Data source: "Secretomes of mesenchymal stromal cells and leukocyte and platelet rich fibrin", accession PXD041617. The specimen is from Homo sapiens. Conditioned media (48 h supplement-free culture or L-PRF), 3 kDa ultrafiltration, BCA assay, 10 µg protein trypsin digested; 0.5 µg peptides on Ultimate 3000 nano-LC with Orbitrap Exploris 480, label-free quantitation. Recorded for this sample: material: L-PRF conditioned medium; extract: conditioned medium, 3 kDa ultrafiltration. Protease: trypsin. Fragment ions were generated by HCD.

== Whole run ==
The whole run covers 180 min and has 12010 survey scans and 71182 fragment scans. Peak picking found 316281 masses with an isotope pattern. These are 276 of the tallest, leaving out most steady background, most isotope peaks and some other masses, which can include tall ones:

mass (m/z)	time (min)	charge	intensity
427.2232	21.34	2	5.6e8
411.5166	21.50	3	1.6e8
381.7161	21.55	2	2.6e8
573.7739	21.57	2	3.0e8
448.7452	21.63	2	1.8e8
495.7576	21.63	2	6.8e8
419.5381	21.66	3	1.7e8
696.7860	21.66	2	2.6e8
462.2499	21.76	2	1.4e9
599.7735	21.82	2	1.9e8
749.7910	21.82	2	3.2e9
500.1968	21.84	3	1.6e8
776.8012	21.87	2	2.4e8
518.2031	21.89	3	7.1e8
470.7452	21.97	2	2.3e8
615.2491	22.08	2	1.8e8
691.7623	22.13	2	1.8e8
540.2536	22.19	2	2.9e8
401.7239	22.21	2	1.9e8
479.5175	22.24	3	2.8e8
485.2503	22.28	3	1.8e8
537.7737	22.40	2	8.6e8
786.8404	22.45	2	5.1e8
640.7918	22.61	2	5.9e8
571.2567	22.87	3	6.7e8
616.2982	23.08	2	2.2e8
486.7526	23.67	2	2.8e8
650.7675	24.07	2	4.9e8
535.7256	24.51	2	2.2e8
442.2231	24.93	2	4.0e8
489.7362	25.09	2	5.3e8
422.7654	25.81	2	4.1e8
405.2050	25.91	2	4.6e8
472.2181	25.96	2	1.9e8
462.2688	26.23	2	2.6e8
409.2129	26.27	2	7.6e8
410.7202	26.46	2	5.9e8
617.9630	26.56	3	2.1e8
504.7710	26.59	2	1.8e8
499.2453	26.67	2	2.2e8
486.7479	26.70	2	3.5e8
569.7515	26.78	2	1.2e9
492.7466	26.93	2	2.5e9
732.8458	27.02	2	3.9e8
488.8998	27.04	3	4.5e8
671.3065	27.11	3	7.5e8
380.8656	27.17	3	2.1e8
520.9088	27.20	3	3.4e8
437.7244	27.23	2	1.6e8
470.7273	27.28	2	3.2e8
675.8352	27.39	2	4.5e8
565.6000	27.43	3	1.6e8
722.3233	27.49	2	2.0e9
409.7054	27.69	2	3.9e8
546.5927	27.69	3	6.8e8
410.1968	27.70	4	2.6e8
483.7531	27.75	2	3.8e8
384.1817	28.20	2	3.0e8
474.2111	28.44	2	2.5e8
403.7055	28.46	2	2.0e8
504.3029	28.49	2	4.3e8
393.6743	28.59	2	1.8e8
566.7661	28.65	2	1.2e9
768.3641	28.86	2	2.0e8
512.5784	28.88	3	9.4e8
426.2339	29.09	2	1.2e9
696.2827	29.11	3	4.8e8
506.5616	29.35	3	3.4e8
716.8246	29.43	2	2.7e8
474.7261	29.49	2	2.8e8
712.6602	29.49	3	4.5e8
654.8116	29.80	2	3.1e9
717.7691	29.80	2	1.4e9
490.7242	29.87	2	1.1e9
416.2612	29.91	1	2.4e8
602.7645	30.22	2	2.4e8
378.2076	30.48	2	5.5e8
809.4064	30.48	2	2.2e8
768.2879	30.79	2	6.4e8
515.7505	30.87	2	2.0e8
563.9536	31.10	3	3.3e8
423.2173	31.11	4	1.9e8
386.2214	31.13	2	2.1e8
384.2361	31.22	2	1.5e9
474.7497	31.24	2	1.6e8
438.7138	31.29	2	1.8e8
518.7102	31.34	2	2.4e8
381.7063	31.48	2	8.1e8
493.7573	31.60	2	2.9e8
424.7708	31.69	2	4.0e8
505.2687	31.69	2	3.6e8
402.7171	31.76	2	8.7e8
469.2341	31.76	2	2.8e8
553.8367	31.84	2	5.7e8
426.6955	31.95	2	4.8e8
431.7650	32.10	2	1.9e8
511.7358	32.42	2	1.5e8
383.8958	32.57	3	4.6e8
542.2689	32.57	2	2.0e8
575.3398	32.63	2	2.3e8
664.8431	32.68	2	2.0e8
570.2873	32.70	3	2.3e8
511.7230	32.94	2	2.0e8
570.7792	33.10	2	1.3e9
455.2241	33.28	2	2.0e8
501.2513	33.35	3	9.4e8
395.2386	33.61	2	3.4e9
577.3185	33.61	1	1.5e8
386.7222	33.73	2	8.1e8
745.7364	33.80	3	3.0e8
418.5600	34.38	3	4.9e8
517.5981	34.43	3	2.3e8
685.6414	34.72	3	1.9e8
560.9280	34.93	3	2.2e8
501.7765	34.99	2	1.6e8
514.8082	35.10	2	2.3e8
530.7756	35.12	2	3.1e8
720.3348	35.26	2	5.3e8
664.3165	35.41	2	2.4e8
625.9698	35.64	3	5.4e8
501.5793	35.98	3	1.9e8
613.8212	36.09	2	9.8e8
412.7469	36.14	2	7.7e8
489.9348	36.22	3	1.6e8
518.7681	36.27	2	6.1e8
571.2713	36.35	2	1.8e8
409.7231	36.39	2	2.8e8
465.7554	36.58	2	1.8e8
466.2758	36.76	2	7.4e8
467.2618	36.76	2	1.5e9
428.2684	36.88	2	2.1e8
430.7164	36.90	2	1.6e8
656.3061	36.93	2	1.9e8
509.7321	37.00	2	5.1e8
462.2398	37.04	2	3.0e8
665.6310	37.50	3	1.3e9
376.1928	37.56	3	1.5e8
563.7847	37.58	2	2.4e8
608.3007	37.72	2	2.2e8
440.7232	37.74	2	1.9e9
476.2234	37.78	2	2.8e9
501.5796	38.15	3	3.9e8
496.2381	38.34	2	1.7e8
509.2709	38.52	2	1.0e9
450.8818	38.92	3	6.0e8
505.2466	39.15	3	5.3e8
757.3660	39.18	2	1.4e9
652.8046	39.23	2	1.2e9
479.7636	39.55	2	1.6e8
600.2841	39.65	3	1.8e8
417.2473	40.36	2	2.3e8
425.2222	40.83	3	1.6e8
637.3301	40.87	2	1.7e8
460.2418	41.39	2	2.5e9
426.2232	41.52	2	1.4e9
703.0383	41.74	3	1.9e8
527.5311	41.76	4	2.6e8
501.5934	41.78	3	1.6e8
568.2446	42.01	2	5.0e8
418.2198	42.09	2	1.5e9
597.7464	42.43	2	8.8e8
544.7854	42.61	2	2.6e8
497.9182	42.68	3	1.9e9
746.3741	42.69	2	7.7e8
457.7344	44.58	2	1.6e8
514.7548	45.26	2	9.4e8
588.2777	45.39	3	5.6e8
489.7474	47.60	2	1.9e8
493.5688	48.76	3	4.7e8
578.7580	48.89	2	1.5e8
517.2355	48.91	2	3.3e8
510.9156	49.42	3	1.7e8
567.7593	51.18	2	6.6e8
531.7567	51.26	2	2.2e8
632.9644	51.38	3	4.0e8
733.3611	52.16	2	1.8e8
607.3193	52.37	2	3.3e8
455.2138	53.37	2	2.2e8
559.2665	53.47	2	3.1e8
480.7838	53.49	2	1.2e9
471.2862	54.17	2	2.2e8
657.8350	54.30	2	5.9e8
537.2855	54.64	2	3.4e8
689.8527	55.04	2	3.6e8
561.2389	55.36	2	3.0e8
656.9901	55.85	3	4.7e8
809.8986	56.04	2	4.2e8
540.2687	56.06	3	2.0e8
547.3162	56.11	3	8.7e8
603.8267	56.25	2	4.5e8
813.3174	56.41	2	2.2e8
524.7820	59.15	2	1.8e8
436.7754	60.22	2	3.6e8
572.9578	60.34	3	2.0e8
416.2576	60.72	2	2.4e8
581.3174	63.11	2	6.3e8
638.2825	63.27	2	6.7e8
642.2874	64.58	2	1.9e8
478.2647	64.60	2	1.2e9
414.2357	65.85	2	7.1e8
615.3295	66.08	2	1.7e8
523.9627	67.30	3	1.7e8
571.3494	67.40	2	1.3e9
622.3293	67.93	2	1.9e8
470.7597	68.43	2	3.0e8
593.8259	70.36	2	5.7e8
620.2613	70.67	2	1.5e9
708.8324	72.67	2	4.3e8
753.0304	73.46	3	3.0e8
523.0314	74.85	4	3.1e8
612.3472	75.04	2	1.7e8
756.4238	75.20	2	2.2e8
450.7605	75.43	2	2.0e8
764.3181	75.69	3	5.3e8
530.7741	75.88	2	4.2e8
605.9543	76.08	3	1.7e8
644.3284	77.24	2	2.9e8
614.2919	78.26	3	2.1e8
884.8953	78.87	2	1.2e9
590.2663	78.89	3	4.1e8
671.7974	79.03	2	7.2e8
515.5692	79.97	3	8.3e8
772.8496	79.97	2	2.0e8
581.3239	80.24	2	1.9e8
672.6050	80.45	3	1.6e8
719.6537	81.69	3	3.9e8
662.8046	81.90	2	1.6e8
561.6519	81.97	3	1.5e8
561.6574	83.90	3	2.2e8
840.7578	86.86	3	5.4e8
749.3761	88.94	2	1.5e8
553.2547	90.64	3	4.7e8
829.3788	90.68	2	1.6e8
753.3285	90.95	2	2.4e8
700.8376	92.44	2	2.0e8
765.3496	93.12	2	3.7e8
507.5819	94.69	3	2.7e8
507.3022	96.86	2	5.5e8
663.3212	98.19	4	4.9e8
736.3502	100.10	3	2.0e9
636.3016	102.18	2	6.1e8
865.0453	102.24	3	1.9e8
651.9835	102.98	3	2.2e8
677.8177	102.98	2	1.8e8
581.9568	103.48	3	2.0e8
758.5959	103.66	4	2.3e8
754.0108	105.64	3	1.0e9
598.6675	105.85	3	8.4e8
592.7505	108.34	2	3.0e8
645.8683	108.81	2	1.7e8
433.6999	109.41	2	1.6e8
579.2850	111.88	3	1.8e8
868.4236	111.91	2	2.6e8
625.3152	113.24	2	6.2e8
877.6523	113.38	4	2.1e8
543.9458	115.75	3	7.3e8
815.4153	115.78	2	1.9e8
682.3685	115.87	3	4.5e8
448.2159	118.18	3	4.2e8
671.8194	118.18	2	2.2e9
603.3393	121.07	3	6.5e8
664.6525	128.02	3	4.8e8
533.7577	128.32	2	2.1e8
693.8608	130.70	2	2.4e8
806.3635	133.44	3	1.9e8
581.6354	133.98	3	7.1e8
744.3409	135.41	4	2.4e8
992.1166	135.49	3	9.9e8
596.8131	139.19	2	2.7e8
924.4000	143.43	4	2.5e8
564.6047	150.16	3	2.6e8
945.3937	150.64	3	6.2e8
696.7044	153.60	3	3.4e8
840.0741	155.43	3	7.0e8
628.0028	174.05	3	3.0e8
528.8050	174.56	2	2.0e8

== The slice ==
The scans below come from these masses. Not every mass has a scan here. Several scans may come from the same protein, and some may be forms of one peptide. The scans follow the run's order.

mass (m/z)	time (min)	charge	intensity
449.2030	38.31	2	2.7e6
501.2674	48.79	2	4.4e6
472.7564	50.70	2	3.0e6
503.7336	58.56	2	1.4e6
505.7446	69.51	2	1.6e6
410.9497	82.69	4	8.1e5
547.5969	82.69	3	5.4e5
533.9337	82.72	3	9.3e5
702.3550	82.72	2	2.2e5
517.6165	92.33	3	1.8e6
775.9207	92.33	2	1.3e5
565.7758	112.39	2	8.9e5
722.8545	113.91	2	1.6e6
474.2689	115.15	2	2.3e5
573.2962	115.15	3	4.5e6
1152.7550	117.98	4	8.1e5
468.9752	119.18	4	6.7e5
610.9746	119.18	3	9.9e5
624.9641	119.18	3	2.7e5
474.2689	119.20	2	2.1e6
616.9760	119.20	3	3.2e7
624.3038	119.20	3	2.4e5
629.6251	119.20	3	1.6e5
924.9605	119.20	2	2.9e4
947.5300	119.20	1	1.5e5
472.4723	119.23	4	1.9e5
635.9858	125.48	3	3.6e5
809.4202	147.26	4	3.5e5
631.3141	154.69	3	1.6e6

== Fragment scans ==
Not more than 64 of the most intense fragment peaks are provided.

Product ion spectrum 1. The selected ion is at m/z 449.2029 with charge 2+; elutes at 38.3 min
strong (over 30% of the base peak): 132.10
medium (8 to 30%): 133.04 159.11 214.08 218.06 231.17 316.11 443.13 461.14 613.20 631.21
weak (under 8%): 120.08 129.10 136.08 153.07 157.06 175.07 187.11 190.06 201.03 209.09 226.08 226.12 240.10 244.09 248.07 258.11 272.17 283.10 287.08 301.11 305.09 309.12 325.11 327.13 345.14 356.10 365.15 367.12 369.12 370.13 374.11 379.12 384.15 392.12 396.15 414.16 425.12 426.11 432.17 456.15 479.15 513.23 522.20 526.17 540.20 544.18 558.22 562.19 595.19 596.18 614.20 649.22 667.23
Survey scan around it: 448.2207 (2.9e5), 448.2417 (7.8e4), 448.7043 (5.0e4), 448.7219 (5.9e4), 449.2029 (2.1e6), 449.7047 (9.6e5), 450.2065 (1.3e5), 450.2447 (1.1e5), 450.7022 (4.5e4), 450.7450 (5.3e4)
Leading candidate: GC[Carbamidomethyl]SSSTSVL
Match confidence: high
Not ruled out: none
From: Thrombospondin-1 (THBS1, P07996)
Marked peaks:
* 132.10 = y(1)
* 133.04 = C(cam) immonium
* 157.06 = int. SS-H2O
* 159.11 = int. SV-CO
* 175.07 = int. SS
* 187.11 = int. SV
* 190.06 = a(2)
* 218.06 = b(2)
* 231.17 = y(2)
* 248.07 = int. C[Carbamidomethyl]S
* 287.08 = b(3)-H2O
* 305.09 = b(3)
* 374.11 = b(4)-H2O
* 392.12 = b(4)
* 461.14 = b(5)-H2O
* 479.15 = b(5)
* 562.19 = b(6)-H2O
* 649.22 = b(7)-H2O
* 667.23 = b(7)

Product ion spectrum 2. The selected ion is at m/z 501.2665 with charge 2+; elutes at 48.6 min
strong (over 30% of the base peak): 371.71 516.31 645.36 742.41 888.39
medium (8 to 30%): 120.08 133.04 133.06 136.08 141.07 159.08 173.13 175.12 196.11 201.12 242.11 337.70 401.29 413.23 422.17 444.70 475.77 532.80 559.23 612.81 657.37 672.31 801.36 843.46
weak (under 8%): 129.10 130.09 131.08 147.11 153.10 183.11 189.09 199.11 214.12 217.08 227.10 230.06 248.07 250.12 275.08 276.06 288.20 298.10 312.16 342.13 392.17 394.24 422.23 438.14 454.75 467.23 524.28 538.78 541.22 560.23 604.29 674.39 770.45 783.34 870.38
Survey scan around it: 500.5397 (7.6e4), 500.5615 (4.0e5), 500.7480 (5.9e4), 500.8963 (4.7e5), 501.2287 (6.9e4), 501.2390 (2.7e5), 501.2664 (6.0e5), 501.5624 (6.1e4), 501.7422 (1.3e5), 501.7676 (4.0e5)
Leading candidate: GTTPEDILR
Match confidence: high
Not ruled out: none
From: Thrombospondin-1 (THBS1, P07996)
Marked peaks:
* 131.08 = a(2)
* 141.07 = b(2)-H2O
* 159.08 = b(2)
* 175.12 = y(1)
* 199.11 = int. TP
* 227.10 = int. PE
* 242.11 = b(3)-H2O
* 288.20 = y(2)
* 371.71 = y(6)++
* 401.29 = y(3)
* 413.23 = y(7)-H2O++
* 422.23 = y(7)++
* 516.31 = y(4)
* 645.36 = y(5)
* 742.41 = y(6)
* 843.46 = y(7)

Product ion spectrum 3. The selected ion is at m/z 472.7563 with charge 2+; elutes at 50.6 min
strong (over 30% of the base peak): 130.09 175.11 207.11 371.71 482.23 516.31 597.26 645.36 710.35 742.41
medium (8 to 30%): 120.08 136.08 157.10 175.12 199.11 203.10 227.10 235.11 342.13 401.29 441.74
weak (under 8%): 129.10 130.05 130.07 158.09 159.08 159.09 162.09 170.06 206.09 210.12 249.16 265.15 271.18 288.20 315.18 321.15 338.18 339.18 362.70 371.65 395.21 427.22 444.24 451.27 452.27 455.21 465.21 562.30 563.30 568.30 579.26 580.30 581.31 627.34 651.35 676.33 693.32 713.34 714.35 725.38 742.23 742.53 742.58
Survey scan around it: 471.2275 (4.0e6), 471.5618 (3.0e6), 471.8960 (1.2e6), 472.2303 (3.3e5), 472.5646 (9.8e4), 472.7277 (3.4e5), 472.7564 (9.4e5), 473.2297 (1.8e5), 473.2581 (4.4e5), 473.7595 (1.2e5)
Against scan 2, the neutral mass is about 57.02 Da lighter. Recurring here: scan 2's y(1), y(2), y(3), y(4), y(5), y(6) and y(6)++.
Leading candidate: TTPEDILR
Match confidence: high
Not ruled out: none
From: Thrombospondin-1 (THBS1, P07996)
Marked peaks:
* 158.09 = y(1)-NH3
* 175.11 = a(2)
* 175.12 = y(1)
* 199.11 = int. TP
* 203.10 = b(2)
* 227.10 = int. PE
* 271.18 = y(2)-NH3
* 288.20 = y(2)
* 342.13 = int. PED
* 362.70 = y(6)-H2O++
* 371.71 = y(6)++
* 401.29 = y(3)
* 455.21 = int. PEDI
* 516.31 = y(4)
* 568.30 = int. PEDIL
* 627.34 = y(5)-H2O
* 645.36 = y(5)
* 725.38 = y(6)-NH3
* 742.41 = y(6)

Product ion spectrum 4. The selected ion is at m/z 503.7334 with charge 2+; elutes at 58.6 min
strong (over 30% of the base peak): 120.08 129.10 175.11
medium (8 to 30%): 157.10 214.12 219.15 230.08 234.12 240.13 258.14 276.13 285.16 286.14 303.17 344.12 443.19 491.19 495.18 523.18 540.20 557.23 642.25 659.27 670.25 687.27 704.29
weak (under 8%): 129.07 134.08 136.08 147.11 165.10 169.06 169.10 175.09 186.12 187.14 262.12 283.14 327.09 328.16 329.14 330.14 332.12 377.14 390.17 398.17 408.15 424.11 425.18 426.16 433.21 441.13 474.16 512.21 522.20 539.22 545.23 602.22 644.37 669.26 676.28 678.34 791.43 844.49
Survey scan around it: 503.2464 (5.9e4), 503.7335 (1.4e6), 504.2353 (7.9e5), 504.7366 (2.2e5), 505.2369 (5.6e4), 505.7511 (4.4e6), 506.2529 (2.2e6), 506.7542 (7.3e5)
Leading candidate: GGVNDNFQGV
Match confidence: high
Not ruled out: none
From: Thrombospondin-1 (THBS1, P07996)
Marked peaks:
* 120.08 = F immonium
* 157.10 = y(2)-H2O
* 175.11 = y(2)
* 186.12 = a(3)
* 214.12 = b(3)
* 230.08 = int. ND
* 234.12 = int. NF-CO
* 262.12 = int. NF
* 276.13 = int. FQ
* 285.16 = y(3)-H2O
* 286.14 = y(3)-NH3
* 303.17 = y(3)
* 328.16 = b(4)
* 329.14 = int. VND
* 344.12 = int. NDN
* 377.14 = int. DNF
* 390.17 = int. NFQ
* 425.18 = b(5)-H2O
* 426.16 = b(5)-NH3
* 433.21 = y(4)-NH3
* 443.19 = b(5)
* 491.19 = int. NDNF
* 539.22 = b(6)-H2O
* 540.20 = b(6)-NH3
* 557.23 = b(6)
* 687.27 = b(7)-NH3
* 704.29 = b(7)

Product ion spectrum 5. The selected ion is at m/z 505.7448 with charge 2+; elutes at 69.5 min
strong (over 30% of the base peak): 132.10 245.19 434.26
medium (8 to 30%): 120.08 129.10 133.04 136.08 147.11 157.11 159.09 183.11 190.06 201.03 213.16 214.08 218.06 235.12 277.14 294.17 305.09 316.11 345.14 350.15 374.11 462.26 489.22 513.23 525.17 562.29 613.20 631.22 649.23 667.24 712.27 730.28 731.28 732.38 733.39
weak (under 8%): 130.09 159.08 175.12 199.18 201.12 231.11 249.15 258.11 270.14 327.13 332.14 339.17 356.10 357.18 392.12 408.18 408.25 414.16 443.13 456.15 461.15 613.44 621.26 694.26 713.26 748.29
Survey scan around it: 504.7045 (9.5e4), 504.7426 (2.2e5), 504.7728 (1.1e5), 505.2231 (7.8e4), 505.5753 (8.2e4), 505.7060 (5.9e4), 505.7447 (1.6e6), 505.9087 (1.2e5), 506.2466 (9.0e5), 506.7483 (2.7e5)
Against scan 1, this peptide measures about 113.08 Da heavier. Recurring here: scan 1's b(2), b(3), b(4), b(7) and y(1).
Leading candidate: GC[Carbamidomethyl]SSSTSVLL
Match confidence: high
Not ruled out: none
From: Thrombospondin-1 (THBS1, P07996)
Marked peaks:
* 132.10 = y(1)
* 133.04 = C(cam) immonium
* 190.06 = a(2)
* 218.06 = b(2)
* 245.19 = y(2)
* 305.09 = b(3)
* 374.11 = b(4)-H2O
* 392.12 = b(4)
* 461.15 = b(5)-H2O
* 649.23 = b(7)-H2O
* 667.24 = b(7)
* 748.29 = b(8)-H2O

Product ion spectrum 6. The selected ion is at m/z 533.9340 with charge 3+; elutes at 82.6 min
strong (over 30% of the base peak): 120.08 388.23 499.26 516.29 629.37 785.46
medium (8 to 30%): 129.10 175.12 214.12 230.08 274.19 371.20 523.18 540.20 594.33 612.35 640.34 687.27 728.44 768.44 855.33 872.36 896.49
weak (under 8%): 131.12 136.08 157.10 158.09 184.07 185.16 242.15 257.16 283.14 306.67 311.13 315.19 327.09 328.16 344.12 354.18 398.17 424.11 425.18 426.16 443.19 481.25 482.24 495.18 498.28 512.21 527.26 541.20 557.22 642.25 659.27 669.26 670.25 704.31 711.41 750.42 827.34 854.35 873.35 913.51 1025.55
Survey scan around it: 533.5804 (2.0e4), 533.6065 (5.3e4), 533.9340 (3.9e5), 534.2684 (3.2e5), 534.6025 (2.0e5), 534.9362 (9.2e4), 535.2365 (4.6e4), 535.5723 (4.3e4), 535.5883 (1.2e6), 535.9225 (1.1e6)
Leading candidate: no reliable match

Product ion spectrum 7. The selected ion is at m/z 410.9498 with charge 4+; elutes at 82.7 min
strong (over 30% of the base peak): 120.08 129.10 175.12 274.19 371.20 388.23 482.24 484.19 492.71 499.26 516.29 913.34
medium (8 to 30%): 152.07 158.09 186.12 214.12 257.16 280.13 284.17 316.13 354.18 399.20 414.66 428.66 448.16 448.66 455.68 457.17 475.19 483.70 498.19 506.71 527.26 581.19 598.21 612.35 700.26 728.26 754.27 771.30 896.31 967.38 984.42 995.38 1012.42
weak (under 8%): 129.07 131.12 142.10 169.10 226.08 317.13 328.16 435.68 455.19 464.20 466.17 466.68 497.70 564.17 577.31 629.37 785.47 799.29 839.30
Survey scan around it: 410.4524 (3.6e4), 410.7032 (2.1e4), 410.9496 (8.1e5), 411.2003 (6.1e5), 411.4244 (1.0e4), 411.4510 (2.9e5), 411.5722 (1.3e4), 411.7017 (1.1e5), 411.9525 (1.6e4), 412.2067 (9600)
Leading candidate: GGVNDNFQGVLQNVR with an aluminium ion in place of three protons (+23.958 Da); the site is not settled
Match confidence: fairly high
Not ruled out: none
From: Thrombospondin-1 (THBS1, P07996)
Marked peaks:
* 120.08 = F immonium
* 158.09 = y(1)-NH3
* 175.12 = y(1)
* 186.12 = a(3)
* 214.12 = b(3)
* 257.16 = y(2)-NH3
* 274.19 = y(2)
* 328.16 = b(4)
* 371.20 = y(3)-NH3
* 388.23 = y(3)
* 499.26 = y(4)-NH3
* 516.29 = y(4)
* 564.17 = b(6)-NH3
* 581.19 = b(6)
* 612.35 = y(5)-NH3
* 629.37 = y(5)
* 700.26 = a(7)
* 728.26 = b(7)
* 785.47 = y(7)
* 896.31 = b(9)-NH3
* 913.34 = b(9)
* 995.38 = b(10)-NH3

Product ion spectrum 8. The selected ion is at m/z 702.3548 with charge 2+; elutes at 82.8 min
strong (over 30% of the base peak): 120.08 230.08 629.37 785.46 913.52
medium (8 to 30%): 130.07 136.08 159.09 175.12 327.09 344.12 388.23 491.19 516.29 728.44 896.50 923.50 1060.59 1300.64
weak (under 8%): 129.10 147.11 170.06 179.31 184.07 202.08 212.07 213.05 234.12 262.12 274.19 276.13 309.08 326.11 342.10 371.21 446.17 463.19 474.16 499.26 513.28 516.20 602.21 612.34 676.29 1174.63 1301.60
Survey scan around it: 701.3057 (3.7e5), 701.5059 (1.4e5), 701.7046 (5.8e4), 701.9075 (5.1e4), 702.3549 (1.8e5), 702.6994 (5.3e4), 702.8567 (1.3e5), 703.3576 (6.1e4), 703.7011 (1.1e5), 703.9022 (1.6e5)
Compared with scan 7, the neutral mass is about 237.08 Da lighter. The two peak together, so the shorter may have broken off the longer in the ion source. Shared peaks include scan 7's y(1), y(2), y(3), y(4), y(5) and y(7). Shifted by that mass: scan 7's b(6) to 344.12 (b(3) here), b(7) to 491.19 (b(4) here).
Leading candidate: NDNFQGVLQNVR
Match confidence: high
Not ruled out: none
From: Thrombospondin-1 (THBS1, P07996)
Marked peaks:
* 120.08 = F immonium
* 175.12 = y(1)
* 202.08 = a(2)
* 212.07 = b(2)-H2O
* 213.05 = b(2)-NH3
* 230.08 = b(2)
* 234.12 = int. NF-CO
* 262.12 = int. NF
* 274.19 = y(2)
* 276.13 = int. FQ
* 326.11 = b(3)-H2O
* 327.09 = b(3)-NH3
* 344.12 = b(3)
* 371.21 = y(3)-NH3
* 388.23 = y(3)
* 474.16 = b(4)-NH3
* 491.19 = b(4)
* 499.26 = y(4)-NH3
* 516.29 = y(4)
* 602.21 = b(5)-NH3
* 612.34 = y(5)-NH3
* 629.37 = y(5)
* 728.44 = y(6)
* 785.46 = y(7)
* 896.50 = y(8)-NH3
* 913.52 = y(8)
* 1060.59 = y(9)
* 1174.63 = y(10)

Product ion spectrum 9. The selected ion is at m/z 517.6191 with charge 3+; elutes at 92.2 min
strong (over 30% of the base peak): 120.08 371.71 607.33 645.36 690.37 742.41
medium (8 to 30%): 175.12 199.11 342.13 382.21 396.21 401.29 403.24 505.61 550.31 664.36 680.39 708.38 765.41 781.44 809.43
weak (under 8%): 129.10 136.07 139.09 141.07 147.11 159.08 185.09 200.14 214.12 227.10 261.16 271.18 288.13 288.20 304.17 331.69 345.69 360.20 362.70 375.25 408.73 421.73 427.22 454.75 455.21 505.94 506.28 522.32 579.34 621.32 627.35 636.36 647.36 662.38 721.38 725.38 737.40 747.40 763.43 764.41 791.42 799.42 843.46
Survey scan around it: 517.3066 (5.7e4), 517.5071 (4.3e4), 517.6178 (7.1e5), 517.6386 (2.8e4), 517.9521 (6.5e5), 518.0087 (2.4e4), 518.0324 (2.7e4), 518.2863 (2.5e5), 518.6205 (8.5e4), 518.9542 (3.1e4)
Against scan 2, the neutral mass is about 549.32 Da heavier. Shared peaks include that scan's y(1), y(2), y(3), y(5), y(6), y(6)++ and y(7). Moved by the same mass: scan 2's b(2) to 708.38 (b(6) here).
Leading candidate: RFVFGTTPEDILR
Match confidence: fairly high
Not ruled out: none
From: Thrombospondin-1 (THBS1, P07996)
Marked peaks:
* 120.08 = F immonium
* 141.07 = int. GT-H2O
* 159.08 = int. GT
* 175.12 = y(1)
* 199.11 = int. TP
* 227.10 = int. PE
* 271.18 = y(2)-NH3
* 288.20 = y(2)
* 304.17 = b(2)
* 342.13 = int. PED
* 345.69 = b(6)-H2O++
* 362.70 = y(6)-H2O++
* 371.71 = y(6)++
* 375.25 = a(3)
* 396.21 = b(7)-H2O++
* 401.29 = y(3)
* 403.24 = b(3)
* 455.21 = int. PEDI
* 522.32 = a(4)
* 550.31 = b(4)
* 579.34 = a(5)
* 607.33 = b(5)
* 627.35 = y(5)-H2O
* 645.36 = y(5)
* 680.39 = a(6)
* 690.37 = b(6)-H2O
* 708.38 = b(6)
* 725.38 = y(6)-NH3
* 742.41 = y(6)
* 781.44 = a(7)
* 791.42 = b(7)-H2O
* 809.43 = b(7)
* 843.46 = y(7)

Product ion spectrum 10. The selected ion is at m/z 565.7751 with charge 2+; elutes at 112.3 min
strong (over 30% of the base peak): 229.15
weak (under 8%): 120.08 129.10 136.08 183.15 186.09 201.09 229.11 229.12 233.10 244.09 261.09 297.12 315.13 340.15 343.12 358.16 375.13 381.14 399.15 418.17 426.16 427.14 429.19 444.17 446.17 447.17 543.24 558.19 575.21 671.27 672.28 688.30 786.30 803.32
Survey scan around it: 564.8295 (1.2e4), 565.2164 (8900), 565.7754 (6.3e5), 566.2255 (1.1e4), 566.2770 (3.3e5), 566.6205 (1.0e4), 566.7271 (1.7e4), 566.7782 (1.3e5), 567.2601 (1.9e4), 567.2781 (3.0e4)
Leading candidate: MENAELDVPI
Match confidence: high
Not ruled out: none
From: Thrombospondin-1 (THBS1, P07996)
Marked peaks:
* 186.09 = int. NA
* 201.09 = int. AE
* 229.15 = y(2)
* 233.10 = a(2)
* 244.09 = int. EN
* 261.09 = b(2)
* 297.12 = int. ENA-H2O
* 315.13 = int. ENA
* 340.15 = int. ELD-H2O
* 358.16 = int. ELD
* 375.13 = b(3)
* 418.17 = a(4)
* 429.19 = int. AELD
* 444.17 = int. ENAE
* 446.17 = b(4)
* 558.19 = b(5)-NH3
* 575.21 = b(5)
* 671.27 = b(6)-NH3
* 688.30 = b(6)
* 786.30 = b(7)-NH3
* 803.32 = b(7)

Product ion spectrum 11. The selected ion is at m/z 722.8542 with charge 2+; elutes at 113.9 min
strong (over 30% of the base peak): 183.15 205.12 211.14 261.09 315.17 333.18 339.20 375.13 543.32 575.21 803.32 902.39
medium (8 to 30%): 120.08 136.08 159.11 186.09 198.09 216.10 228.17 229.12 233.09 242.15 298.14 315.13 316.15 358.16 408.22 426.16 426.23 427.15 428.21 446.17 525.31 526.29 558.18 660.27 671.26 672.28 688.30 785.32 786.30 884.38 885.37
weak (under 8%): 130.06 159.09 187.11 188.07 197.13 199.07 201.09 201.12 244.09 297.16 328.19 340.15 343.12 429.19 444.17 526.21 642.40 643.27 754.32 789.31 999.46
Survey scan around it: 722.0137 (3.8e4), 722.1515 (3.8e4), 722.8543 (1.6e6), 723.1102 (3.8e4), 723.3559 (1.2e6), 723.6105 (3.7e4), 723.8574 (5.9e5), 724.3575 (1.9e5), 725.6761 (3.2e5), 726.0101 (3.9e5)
Compared with scan 10, this peptide measures about 314.16 Da heavier. Shared peaks include that scan's b(2), b(3), b(4), b(5), b(6) and b(7). Moved by the same mass: that scan's y(2) to 543.32 (y(5) here).
Leading candidate: MENAELDVPIQSV
Match confidence: high
Not ruled out: none
From: Thrombospondin-1 (THBS1, P07996)
Marked peaks:
* 183.15 = int. PI-CO
* 186.09 = int. NA
* 187.11 = y(2)-H2O
* 197.13 = int. VP
* 198.09 = int. QS-H2O
* 201.09 = int. AE
* 201.12 = int. LD-CO
* 205.12 = y(2)
* 211.14 = int. PI
* 216.10 = int. QS
* 229.12 = int. LD
* 233.09 = a(2)
* 242.15 = int. IQ
* 244.09 = int. EN
* 261.09 = b(2)
* 315.13 = int. ENA
* 315.17 = y(3)-H2O
* 316.15 = y(3)-NH3
* 328.19 = int. LDV
* 333.18 = y(3)
* 339.20 = int. PIQ
* 340.15 = int. ELD-H2O
* 358.16 = int. ELD
* 375.13 = b(3)
* 426.23 = int. PIQS
* 428.21 = int. NAEL
* 444.17 = int. ENAE
* 446.17 = b(4)
* 525.31 = y(5)-H2O
* 526.29 = y(5)-NH3
* 543.32 = y(5)
* 558.18 = b(5)-NH3
* 575.21 = b(5)
* 671.26 = b(6)-NH3
* 688.30 = b(6)
* 785.32 = b(7)-H2O
* 786.30 = b(7)-NH3
* 803.32 = b(7)
* 884.38 = b(8)-H2O
* 885.37 = b(8)-NH3
* 902.39 = b(8)

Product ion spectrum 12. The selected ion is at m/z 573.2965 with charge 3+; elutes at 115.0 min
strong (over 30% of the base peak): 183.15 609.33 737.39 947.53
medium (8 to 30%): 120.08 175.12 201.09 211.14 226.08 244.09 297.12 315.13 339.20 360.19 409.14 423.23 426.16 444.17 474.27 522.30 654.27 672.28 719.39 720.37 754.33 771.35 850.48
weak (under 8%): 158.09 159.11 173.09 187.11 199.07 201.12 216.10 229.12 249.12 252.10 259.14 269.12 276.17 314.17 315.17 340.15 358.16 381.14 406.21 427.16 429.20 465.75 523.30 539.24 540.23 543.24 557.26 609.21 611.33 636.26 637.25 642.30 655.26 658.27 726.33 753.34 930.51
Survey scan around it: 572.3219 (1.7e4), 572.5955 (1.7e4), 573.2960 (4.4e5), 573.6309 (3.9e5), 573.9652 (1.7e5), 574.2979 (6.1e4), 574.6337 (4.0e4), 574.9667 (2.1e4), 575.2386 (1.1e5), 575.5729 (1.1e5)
Leading candidate: ENAELDVPIQSVFTR
Match confidence: high
Not ruled out: none
From: Thrombospondin-1 (THBS1, P07996)
Marked peaks:
* 120.08 = F immonium
* 158.09 = y(1)-NH3
* 159.11 = int. SV-CO
* 173.09 = int. AE-CO
* 175.12 = y(1)
* 183.15 = int. PI-CO
* 187.11 = int. SV
* 201.09 = int. AE
* 201.12 = int. LD-CO
* 211.14 = int. PI
* 216.10 = a(2)
* 226.08 = b(2)-H2O
* 229.12 = int. LD
* 244.09 = b(2)
* 249.12 = int. FT
* 259.14 = y(2)-NH3
* 276.17 = y(2)
* 297.12 = b(3)-H2O
* 314.17 = int. AEL
* 315.13 = b(3)
* 315.17 = int. QSV
* 339.20 = int. PIQ
* 340.15 = int. ELD-H2O
* 358.16 = int. ELD
* 360.19 = y(6)-H2O++
* 406.21 = y(3)-NH3
* 423.23 = y(3)
* 426.16 = b(4)-H2O
* 429.20 = int. AELD
* 444.17 = b(4)
* 465.75 = y(8)-NH3++
* 474.27 = y(8)++
* 522.30 = y(4)
* 539.24 = b(5)-H2O
* 540.23 = b(5)-NH3
* 557.26 = b(5)
* 609.33 = y(5)
* 654.27 = b(6)-H2O
* 655.26 = b(6)-NH3
* 672.28 = b(6)
* 719.39 = y(6)-H2O
* 720.37 = y(6)-NH3
* 737.39 = y(6)
* 753.34 = b(7)-H2O
* 754.33 = b(7)-NH3
* 771.35 = b(7)
* 850.48 = y(7)
* 930.51 = y(8)-NH3
* 947.53 = y(8)

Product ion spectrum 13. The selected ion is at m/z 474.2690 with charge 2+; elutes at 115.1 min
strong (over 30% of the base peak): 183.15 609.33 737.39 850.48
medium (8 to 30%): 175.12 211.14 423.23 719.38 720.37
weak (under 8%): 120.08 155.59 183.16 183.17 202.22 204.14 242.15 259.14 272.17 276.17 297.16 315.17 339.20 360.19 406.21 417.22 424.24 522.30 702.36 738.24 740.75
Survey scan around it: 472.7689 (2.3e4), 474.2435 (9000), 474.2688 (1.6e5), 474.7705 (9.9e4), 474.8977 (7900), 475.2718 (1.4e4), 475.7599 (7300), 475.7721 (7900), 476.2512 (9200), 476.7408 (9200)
Against scan 12, the neutral mass is about 770.34 Da lighter. The two peak together, so the shorter may have broken off the longer in the ion source. Shared peaks include scan 12's y(1), y(2), y(3), y(4), y(5), y(6) and y(7).
Leading candidate: PIQSVFTR
Match confidence: high
Not ruled out: none
From: Thrombospondin-1 (THBS1, P07996)
Marked peaks:
* 120.08 = F immonium
* 175.12 = y(1)
* 183.15 = a(2)
* 211.14 = b(2)
* 242.15 = int. IQ
* 259.14 = y(2)-NH3
* 276.17 = y(2)
* 297.16 = int. QSV-H2O
* 315.17 = int. QSV
* 339.20 = b(3)
* 360.19 = y(6)-H2O++
* 406.21 = y(3)-NH3
* 423.23 = y(3)
* 522.30 = y(4)
* 609.33 = y(5)
* 719.38 = y(6)-H2O
* 720.37 = y(6)-NH3
* 737.39 = y(6)
* 850.48 = y(7)

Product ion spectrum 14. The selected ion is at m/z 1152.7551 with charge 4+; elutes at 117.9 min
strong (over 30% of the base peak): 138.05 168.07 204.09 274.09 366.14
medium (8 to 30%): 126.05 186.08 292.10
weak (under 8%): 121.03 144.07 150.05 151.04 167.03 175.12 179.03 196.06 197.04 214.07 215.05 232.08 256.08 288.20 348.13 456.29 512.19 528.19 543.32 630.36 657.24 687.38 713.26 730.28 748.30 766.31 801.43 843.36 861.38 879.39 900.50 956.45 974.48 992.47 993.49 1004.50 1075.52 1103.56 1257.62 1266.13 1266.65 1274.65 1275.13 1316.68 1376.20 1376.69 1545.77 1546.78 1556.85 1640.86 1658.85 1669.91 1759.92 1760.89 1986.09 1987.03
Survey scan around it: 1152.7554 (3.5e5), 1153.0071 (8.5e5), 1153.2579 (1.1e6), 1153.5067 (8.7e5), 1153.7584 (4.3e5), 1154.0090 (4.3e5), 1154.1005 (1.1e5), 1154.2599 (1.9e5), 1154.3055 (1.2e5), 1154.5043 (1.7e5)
Leading candidate: GC[Carbamidomethyl]SSSTSVLLTLDNNVVN[Glycan:HexNAc4Hex5Fuc1NeuAc1]GSSPAIR
Match confidence: fairly high
Not ruled out: none
From: Thrombospondin-1 (THBS1, P07996)
Marked peaks:
* 138.05 = HexNAc fragment oxonium
* 144.07 = HexNAc fragment oxonium
* 168.07 = HexNAc-2H2O oxonium
* 175.12 = y(1)
* 186.08 = HexNAc-H2O oxonium
* 204.09 = HexNAc oxonium
* 274.09 = NeuAc-H2O oxonium
* 288.20 = y(2)
* 292.10 = NeuAc oxonium
* 366.14 = HexHexNAc oxonium
* 456.29 = y(4)
* 512.19 = HexHexNAcFuc oxonium
* 528.19 = Hex2HexNAc oxonium
* 543.32 = y(5)
* 630.36 = y(6)
* 657.24 = HexHexNAcNeuAc oxonium
* 687.38 = y(7)
* 748.30 = b(8)-H2O
* 766.31 = b(8)
* 801.43 = y(8)
* 861.38 = b(9)-H2O
* 879.39 = b(9)
* 900.50 = y(9)
* 974.48 = b(10)-H2O
* 992.47 = b(10)
* 1075.52 = b(11)-H2O
* 1274.65 = Y0++
* 1376.20 = Y1++
* 1376.69 = Y1++ 13C
* 1669.91 = y(16)

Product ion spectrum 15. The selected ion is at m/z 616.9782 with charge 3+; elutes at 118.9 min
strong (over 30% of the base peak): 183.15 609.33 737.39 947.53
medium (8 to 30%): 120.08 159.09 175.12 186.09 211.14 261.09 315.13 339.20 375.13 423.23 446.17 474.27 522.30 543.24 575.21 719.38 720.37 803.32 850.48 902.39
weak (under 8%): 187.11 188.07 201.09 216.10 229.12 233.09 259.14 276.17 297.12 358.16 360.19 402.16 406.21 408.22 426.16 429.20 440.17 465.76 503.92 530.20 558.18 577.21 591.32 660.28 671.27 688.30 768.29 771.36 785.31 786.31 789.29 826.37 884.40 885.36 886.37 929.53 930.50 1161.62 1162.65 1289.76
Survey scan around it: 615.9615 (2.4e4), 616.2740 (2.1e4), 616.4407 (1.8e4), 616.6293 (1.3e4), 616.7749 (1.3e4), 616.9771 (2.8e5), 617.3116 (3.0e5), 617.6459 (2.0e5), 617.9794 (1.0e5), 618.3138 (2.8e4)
Relative to scan 12, this peptide measures about 131.05 Da heavier. Shared peaks include scan 12's y(2), y(3), y(4), y(5), y(6), y(7), y(8) and y(8)++. Shifted by that mass: that scan's b(2) to 375.13 (b(3) here), b(3) to 446.17 (b(4) here), b(4) to 575.21 (b(5) here), b(5) to 688.30 (b(6) here), b(6) to 803.32 (b(7) here).
Leading candidate: MENAELDVPIQSVFTR
Match confidence: high
Not ruled out: none
From: Thrombospondin-1 (THBS1, P07996)
Marked peaks:
* 120.08 = F immonium
* 175.12 = y(1)
* 183.15 = int. PI-CO
* 186.09 = int. NA
* 187.11 = int. SV
* 201.09 = int. AE
* 211.14 = int. PI
* 216.10 = int. QS
* 229.12 = int. LD
* 233.09 = a(2)
* 259.14 = y(2)-NH3
* 261.09 = b(2)
* 276.17 = y(2)
* 297.12 = int. ENA-H2O
* 315.13 = int. ENA
* 339.20 = int. PIQ
* 358.16 = int. ELD
* 360.19 = y(6)-H2O++
* 375.13 = b(3)
* 406.21 = y(3)-NH3
* 423.23 = y(3)
* 446.17 = b(4)
* 465.76 = y(8)-NH3++
* 474.27 = y(8)++
* 522.30 = y(4)
* 558.18 = b(5)-NH3
* 575.21 = b(5)
* 591.32 = y(5)-H2O
* 609.33 = y(5)
* 671.27 = b(6)-NH3
* 688.30 = b(6)
* 719.38 = y(6)-H2O
* 720.37 = y(6)-NH3
* 737.39 = y(6)
* 785.31 = b(7)-H2O
* 803.32 = b(7)
* 850.48 = y(7)
* 885.36 = b(8)-NH3
* 902.39 = b(8)
* 929.53 = y(8)-H2O
* 930.50 = y(8)-NH3
* 947.53 = y(8)
* 1161.62 = y(10)

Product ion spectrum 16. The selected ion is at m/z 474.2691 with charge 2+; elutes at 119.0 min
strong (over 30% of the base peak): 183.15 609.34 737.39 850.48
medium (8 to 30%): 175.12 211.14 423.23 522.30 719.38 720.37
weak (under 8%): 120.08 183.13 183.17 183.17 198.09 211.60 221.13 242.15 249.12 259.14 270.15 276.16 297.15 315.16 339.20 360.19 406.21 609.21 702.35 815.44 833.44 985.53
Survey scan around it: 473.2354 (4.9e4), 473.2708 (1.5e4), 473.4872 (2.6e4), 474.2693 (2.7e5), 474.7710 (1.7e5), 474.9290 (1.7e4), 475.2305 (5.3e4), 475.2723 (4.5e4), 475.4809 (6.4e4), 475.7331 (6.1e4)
The same precursor as scan 13, but 4 min later. Recurring here: that scan's b(3), y(1), y(2), y(3), y(4), y(5), y(6) and y(7).
Leading candidate: PIQSVFTR
Match confidence: high
Not ruled out: none
From: Thrombospondin-1 (THBS1, P07996)
Marked peaks:
* 120.08 = F immonium
* 175.12 = y(1)
* 183.15 = a(2)
* 211.14 = b(2)
* 221.13 = int. FT-CO
* 242.15 = int. IQ
* 249.12 = int. FT
* 259.14 = y(2)-NH3
* 276.16 = y(2)
* 297.15 = int. QSV-H2O
* 315.16 = int. QSV
* 339.20 = b(3)
* 360.19 = y(6)-H2O++
* 406.21 = y(3)-NH3
* 423.23 = y(3)
* 522.30 = y(4)
* 609.34 = y(5)
* 719.38 = y(6)-H2O
* 720.37 = y(6)-NH3
* 737.39 = y(6)
* 833.44 = y(7)-NH3
* 850.48 = y(7)

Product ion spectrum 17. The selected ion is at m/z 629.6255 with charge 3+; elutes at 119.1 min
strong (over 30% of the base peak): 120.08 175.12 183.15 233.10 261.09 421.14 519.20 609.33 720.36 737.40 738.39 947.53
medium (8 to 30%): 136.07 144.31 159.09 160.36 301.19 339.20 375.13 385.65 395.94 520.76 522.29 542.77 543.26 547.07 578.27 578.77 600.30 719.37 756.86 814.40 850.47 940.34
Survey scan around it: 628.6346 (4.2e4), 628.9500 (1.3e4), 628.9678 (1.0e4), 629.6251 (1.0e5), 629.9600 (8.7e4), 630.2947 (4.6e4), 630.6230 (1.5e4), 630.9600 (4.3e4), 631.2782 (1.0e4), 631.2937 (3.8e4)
Compared with scan 15, the neutral mass is about 37.94 Da heavier. The peaks in common include that scan's b(2), b(3), y(1), y(5), y(6), y(7) and y(8). Moved by the same mass: that scan's b(8) to 940.34.
Leading candidate: MENAELDVPIQSVFTR + a calcium ion in place of two protons (+37.947 Da) (site open)
Match confidence: fairly high
Not ruled out: none
From: Thrombospondin-1 (THBS1, P07996)
Marked peaks:
* 120.08 = F immonium
* 175.12 = y(1)
* 233.10 = a(2)
* 261.09 = b(2)
* 375.13 = b(3)
* 600.30 = y(10)++
* 609.33 = y(5)
* 720.36 = y(6)-NH3
* 737.40 = y(6)
* 756.86 = y(13)++
* 850.47 = y(7)
* 940.34 = b(8)
* 947.53 = y(8)

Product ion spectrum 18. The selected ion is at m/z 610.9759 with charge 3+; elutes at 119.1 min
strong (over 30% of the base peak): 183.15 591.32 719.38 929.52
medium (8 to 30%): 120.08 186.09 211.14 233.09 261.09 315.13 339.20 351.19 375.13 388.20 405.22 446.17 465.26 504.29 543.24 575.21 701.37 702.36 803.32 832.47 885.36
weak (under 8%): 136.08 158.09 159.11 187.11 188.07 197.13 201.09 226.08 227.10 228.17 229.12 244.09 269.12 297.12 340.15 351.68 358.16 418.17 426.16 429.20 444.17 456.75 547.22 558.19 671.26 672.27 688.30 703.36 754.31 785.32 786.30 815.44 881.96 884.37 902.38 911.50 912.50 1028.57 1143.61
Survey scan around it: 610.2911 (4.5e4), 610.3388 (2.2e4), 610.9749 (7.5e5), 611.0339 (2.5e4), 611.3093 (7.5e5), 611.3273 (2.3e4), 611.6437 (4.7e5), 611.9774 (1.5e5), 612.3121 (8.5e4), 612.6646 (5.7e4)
Compared with scan 15, the neutral mass is about 18.01 Da lighter. Recurring here: scan 15's b(2), b(3), b(4), b(5), b(6), b(7) and b(8). Moved by the same mass: that scan's y(3) to 405.22, y(4) to 504.29, y(5) to 591.32, y(6) to 719.38, y(7) to 832.47.
Leading candidate: MENAELDVPIQSVFT[Dehydrated]R
Match confidence: fairly high
Not ruled out: none
From: Thrombospondin-1 (THBS1, P07996)
Marked peaks:
* 120.08 = F immonium
* 158.09 = y(1)-NH3
* 159.11 = int. SV-CO
* 183.15 = int. PI-CO
* 186.09 = int. NA
* 187.11 = int. SV
* 197.13 = int. VP
* 201.09 = int. AE
* 211.14 = int. PI
* 226.08 = int. EN-H2O
* 229.12 = int. LD
* 233.09 = a(2)
* 244.09 = int. EN
* 261.09 = b(2)
* 297.12 = int. ENA-H2O
* 315.13 = int. ENA
* 339.20 = int. PIQ
* 340.15 = int. ELD-H2O
* 351.19 = y(6)-H2O++
* 351.68 = y(6)-NH3++
* 358.16 = int. ELD
* 375.13 = b(3)
* 388.20 = y(3)-NH3
* 405.22 = y(3)
* 418.17 = a(4)
* 429.20 = int. AELD
* 444.17 = int. ENAE
* 446.17 = b(4)
* 456.75 = y(8)-NH3++
* 465.26 = y(8)++
* 504.29 = y(4)
* 547.22 = a(5)
* 558.19 = b(5)-NH3
* 575.21 = b(5)
* 591.32 = y(5)
* 671.26 = b(6)-NH3
* 688.30 = b(6)
* 701.37 = y(6)-H2O
* 702.36 = y(6)-NH3
* 719.38 = y(6)
* 785.32 = b(7)-H2O
* 786.30 = b(7)-NH3
* 803.32 = b(7)
* 815.44 = y(7)-NH3
* 832.47 = y(7)
* 884.37 = b(8)-H2O
* 885.36 = b(8)-NH3
* 902.38 = b(8)
* 911.50 = y(8)-H2O
* 912.50 = y(8)-NH3
* 929.52 = y(8)
* 1028.57 = y(9)
* 1143.61 = y(10)

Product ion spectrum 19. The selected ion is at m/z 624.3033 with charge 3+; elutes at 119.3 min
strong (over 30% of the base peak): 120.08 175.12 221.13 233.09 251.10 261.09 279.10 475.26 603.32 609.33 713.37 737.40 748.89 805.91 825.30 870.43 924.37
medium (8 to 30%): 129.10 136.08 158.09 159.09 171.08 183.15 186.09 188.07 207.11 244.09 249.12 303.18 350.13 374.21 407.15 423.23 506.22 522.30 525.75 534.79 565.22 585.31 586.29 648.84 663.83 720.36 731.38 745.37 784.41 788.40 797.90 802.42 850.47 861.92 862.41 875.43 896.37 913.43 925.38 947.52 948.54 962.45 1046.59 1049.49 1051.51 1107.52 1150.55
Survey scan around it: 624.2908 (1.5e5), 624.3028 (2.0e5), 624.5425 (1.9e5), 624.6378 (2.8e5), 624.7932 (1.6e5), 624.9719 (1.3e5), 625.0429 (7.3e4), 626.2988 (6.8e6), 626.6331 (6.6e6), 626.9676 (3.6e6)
Relative to scan 15, this peptide measures about 21.98 Da heavier. Shared peaks include that scan's b(2), y(1), y(3), y(4), y(5), y(6), y(7) and y(8). Shifted by that mass: that scan's b(7) to 825.30, b(8) to 924.37.
Leading candidate: MENAELDVPIQSVFTR, carrying a sodium ion in place of a proton (+21.982 Da) at an undetermined site
Match confidence: fairly high
Not ruled out: none
From: Thrombospondin-1 (THBS1, P07996)
Marked peaks:
* 120.08 = F immonium
* 158.09 = y(1)-NH3
* 175.12 = y(1)
* 186.09 = int. NA
* 221.13 = int. FT-CO
* 233.09 = a(2)
* 244.09 = int. EN
* 249.12 = int. FT
* 261.09 = b(2)
* 423.23 = y(3)
* 522.30 = y(4)
* 609.33 = y(5)
* 648.84 = y(11)++
* 713.37 = y(12)++
* 720.36 = y(6)-NH3
* 737.40 = y(6)
* 748.89 = y(13)++
* 805.91 = y(14)++
* 825.30 = b(7)
* 850.47 = y(7)
* 861.92 = y(15)-NH3++
* 870.43 = y(15)++
* 896.37 = a(8)
* 924.37 = b(8)
* 947.52 = y(8)
* 1046.59 = y(9)

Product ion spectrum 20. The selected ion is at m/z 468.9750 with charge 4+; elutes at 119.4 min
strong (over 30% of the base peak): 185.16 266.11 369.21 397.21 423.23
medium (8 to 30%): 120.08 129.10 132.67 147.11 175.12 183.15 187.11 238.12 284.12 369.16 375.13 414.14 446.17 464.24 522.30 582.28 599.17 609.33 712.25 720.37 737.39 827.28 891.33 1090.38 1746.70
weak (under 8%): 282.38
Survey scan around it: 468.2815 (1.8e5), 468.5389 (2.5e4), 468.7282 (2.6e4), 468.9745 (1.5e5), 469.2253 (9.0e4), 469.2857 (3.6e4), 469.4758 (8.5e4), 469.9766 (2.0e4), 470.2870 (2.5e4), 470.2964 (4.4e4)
Against scan 15, this peptide measures about 23.96 Da heavier. The peaks in common include that scan's b(3), b(4), y(1), y(3), y(4), y(5) and y(6). Moved by the same mass: scan 15's b(5) to 599.17, b(6) to 712.25, b(7) to 827.28.
Leading candidate: MENAELDVPIQSVFTR plus an aluminium ion in place of three protons (+23.958 Da), site not determined
Match confidence: fairly high
Not ruled out: none
From: Thrombospondin-1 (THBS1, P07996)
Marked peaks:
* 120.08 = F immonium
* 175.12 = y(1)
* 375.13 = b(3)
* 423.23 = y(3)
* 446.17 = b(4)
* 522.30 = y(4)
* 599.17 = b(5)
* 609.33 = y(5)
* 712.25 = b(6)
* 720.37 = y(6)-NH3
* 737.39 = y(6)
* 827.28 = b(7)

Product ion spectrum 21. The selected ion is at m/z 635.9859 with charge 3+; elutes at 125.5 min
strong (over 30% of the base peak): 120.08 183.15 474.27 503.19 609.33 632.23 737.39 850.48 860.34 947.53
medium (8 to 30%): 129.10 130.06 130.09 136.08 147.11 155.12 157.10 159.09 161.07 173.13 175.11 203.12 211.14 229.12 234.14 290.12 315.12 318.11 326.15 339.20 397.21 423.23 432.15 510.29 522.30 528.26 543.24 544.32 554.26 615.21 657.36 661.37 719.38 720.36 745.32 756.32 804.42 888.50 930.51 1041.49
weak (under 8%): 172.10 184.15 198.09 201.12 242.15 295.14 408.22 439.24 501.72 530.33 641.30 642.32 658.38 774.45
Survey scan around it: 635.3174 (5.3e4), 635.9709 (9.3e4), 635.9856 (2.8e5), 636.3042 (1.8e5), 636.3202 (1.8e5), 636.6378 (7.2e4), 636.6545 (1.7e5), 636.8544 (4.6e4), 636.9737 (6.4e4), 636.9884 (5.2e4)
Against scan 15, this peptide measures about 57.02 Da heavier. Shared peaks include that scan's y(3), y(4), y(5), y(6), y(7), y(8) and y(8)++. Moved by the same mass: scan 15's b(2) to 318.11, b(3) to 432.15, b(4) to 503.19, b(5) to 632.23, b(6) to 745.32.
Leading candidate: [Carbamidomethyl]-MENAELDVPIQSVFTR
Match confidence: medium
Not ruled out: none
From: Thrombospondin-1 (THBS1, P07996), if the peptide is right
Marked peaks:
* 120.08 = F immonium
* 161.07 = a(1)
* 183.15 = int. PI-CO
* 184.15 = int. PI-CO 13C
* 201.12 = int. LD-CO
* 211.14 = int. PI
* 229.12 = int. LD
* 242.15 = int. IQ
* 290.12 = a(2)
* 318.11 = b(2)
* 339.20 = int. PIQ
* 423.23 = y(3)
* 432.15 = b(3)
* 474.27 = y(8)++
* 503.19 = b(4)
* 522.30 = y(4)
* 609.33 = y(5)
* 615.21 = b(5)-NH3
* 632.23 = b(5)
* 719.38 = y(6)-H2O
* 720.36 = y(6)-NH3
* 737.39 = y(6)
* 745.32 = b(6)
* 850.48 = y(7)
* 860.34 = b(7)
* 930.51 = y(8)-NH3
* 947.53 = y(8)

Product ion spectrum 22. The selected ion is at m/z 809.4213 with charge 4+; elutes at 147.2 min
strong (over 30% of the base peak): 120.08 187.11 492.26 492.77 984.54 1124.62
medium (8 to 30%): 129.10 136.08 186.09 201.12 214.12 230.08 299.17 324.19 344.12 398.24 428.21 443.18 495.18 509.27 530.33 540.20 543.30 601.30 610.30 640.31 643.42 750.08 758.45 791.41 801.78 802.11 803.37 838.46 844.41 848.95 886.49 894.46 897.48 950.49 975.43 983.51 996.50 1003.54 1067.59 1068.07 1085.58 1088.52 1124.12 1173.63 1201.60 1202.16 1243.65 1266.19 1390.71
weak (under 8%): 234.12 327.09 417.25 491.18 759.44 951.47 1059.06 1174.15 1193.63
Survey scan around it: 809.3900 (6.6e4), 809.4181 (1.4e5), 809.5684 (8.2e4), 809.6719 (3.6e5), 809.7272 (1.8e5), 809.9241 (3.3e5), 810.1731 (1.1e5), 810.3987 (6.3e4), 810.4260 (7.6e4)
Leading candidate: GGVNDNFQGVLQNVRFVFGTTPEDILRNK
Match confidence: high
Not ruled out: none
From: Thrombospondin-1 (THBS1, P07996)
Marked peaks:
* 120.08 = F immonium
* 129.10 = y(1)-H2O
* 186.09 = int. QG
* 214.12 = b(3)
* 230.08 = int. ND
* 344.12 = int. NDN
* 398.24 = int. QGVL
* 417.25 = y(3)
* 443.18 = b(5)
* 491.18 = int. NDNF
* 492.77 = y(8)++
* 530.33 = y(4)
* 540.20 = b(6)-NH3
* 543.30 = y(9)++
* 643.42 = y(5)
* 758.45 = y(6)
* 801.78 = y(21)+++
* 984.54 = y(8)
* 996.50 = b(18)++
* 1003.54 = y(17)++
* 1059.06 = y(18)-NH3++
* 1067.59 = y(18)++
* 1085.58 = y(9)
* 1124.12 = y(19)++
* 1124.62 = y(19)++ 13C
* 1173.63 = y(20)++
* 1193.63 = y(21)-NH3++
* 1202.16 = y(21)++
* 1243.65 = y(11)
* 1266.19 = y(22)++
* 1390.71 = y(12)

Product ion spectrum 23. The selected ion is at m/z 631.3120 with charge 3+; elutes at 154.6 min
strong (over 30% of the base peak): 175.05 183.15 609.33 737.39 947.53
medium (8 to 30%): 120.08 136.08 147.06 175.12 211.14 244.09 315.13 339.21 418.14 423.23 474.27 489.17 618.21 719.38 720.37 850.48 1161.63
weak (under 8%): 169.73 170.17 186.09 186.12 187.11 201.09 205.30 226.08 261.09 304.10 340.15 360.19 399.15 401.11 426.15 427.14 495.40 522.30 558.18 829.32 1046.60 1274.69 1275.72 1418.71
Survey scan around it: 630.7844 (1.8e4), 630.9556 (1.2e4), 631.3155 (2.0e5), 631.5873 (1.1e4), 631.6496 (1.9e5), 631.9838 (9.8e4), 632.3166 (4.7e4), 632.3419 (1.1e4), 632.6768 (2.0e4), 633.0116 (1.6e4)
Against scan 15, the neutral mass is about 43.00 Da heavier. Shared peaks include scan 15's y(3), y(4), y(5), y(6), y(7), y(8), y(8)++ and y(10). Moved by the same mass: scan 15's b(2) to 304.10, b(3) to 418.14, b(4) to 489.17, b(5) to 618.21.
Leading candidate: [Carbamyl]-MENAELDVPIQSVFTR
Match confidence: fairly high
Not ruled out: none
From: Thrombospondin-1 (THBS1, P07996)
Marked peaks:
* 120.08 = F immonium
* 147.06 = a(1)
* 175.05 = b(1)
* 175.12 = y(1)
* 183.15 = int. PI-CO
* 186.09 = int. NA
* 187.11 = int. SV
* 201.09 = int. AE
* 211.14 = int. PI
* 226.08 = int. EN-H2O
* 244.09 = int. EN
* 304.10 = b(2)
* 315.13 = int. ENA
* 360.19 = y(6)-H2O++
* 401.11 = b(3)-NH3
* 418.14 = b(3)
* 423.23 = y(3)
* 474.27 = y(8)++
* 489.17 = b(4)
* 522.30 = y(4)
* 609.33 = y(5)
* 618.21 = b(5)
* 719.38 = y(6)-H2O
* 720.37 = y(6)-NH3
* 737.39 = y(6)
* 829.32 = b(7)-NH3
* 850.48 = y(7)
* 947.53 = y(8)
* 1046.60 = y(9)
* 1161.63 = y(10)
* 1274.69 = y(11)

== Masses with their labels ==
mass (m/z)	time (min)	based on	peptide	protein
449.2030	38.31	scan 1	GC[Carbamidomethyl]SSSTSVL	THBS1
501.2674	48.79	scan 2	GTTPEDILR	THBS1
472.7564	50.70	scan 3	TTPEDILR	THBS1
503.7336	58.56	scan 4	GGVNDNFQGV	THBS1
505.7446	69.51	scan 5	GC[Carbamidomethyl]SSSTSVLL	THBS1
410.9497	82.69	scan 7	GGVNDNFQGVLQNVR and an aluminium ion in place of three protons (+23.958 Da), position not fixed by the fragments	THBS1
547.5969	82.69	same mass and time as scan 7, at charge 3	GGVNDNFQGVLQNVR plus an aluminium ion in place of three protons (+23.958 Da), site not determined	THBS1
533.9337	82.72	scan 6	unlabelled	-
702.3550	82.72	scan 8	NDNFQGVLQNVR	THBS1
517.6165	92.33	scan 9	RFVFGTTPEDILR	THBS1
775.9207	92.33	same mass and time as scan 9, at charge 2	RFVFGTTPEDILR	THBS1
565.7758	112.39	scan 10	MENAELDVPI	THBS1
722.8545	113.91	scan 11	MENAELDVPIQSV	THBS1
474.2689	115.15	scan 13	PIQSVFTR	THBS1
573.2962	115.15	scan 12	ENAELDVPIQSVFTR	THBS1
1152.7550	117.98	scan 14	GC[Carbamidomethyl]SSSTSVLLTLDNNVVN[Glycan:HexNAc4Hex5Fuc1NeuAc1]GSSPAIR	THBS1
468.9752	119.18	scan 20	MENAELDVPIQSVFTR plus an aluminium ion in place of three protons (+23.958 Da), site not determined	THBS1
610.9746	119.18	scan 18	MENAELDVPIQSVFT[Dehydrated]R	THBS1
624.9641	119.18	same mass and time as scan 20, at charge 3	MENAELDVPIQSVFTR with an aluminium ion in place of three protons (+23.958 Da) (unlocalised)	THBS1
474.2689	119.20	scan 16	PIQSVFTR	THBS1
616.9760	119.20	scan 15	MENAELDVPIQSVFTR	THBS1
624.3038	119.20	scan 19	MENAELDVPIQSVFTR + a sodium ion in place of a proton (+21.982 Da) (site open)	THBS1
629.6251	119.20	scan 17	MENAELDVPIQSVFTR with a calcium ion in place of two protons (+37.947 Da) (unlocalised)	THBS1
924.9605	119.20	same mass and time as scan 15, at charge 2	MENAELDVPIQSVFTR	THBS1
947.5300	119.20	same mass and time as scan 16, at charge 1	PIQSVFTR	THBS1
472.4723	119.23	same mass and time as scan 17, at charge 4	MENAELDVPIQSVFTR with a calcium ion in place of two protons (+37.947 Da); the site is not settled	THBS1
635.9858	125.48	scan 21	[Carbamidomethyl]-MENAELDVPIQSVFTR (uncertain)	THBS1, if the peptide is right
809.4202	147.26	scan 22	GGVNDNFQGVLQNVRFVFGTTPEDILRNK	THBS1
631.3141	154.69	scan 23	[Carbamyl]-MENAELDVPIQSVFTR	THBS1

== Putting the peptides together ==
- Scans 1, 2, 3, 4, 5, 7, 8, 9, 10, 11, 12, 13, 14, 15, 16, 17, 18, 19, 20, 22 and 23: 15 peptides of Thrombospondin-1 (THBS1, P07996). These scans cover residues 174-189 and 202-255 of its 1170 residues. Scan 21 may belong here too.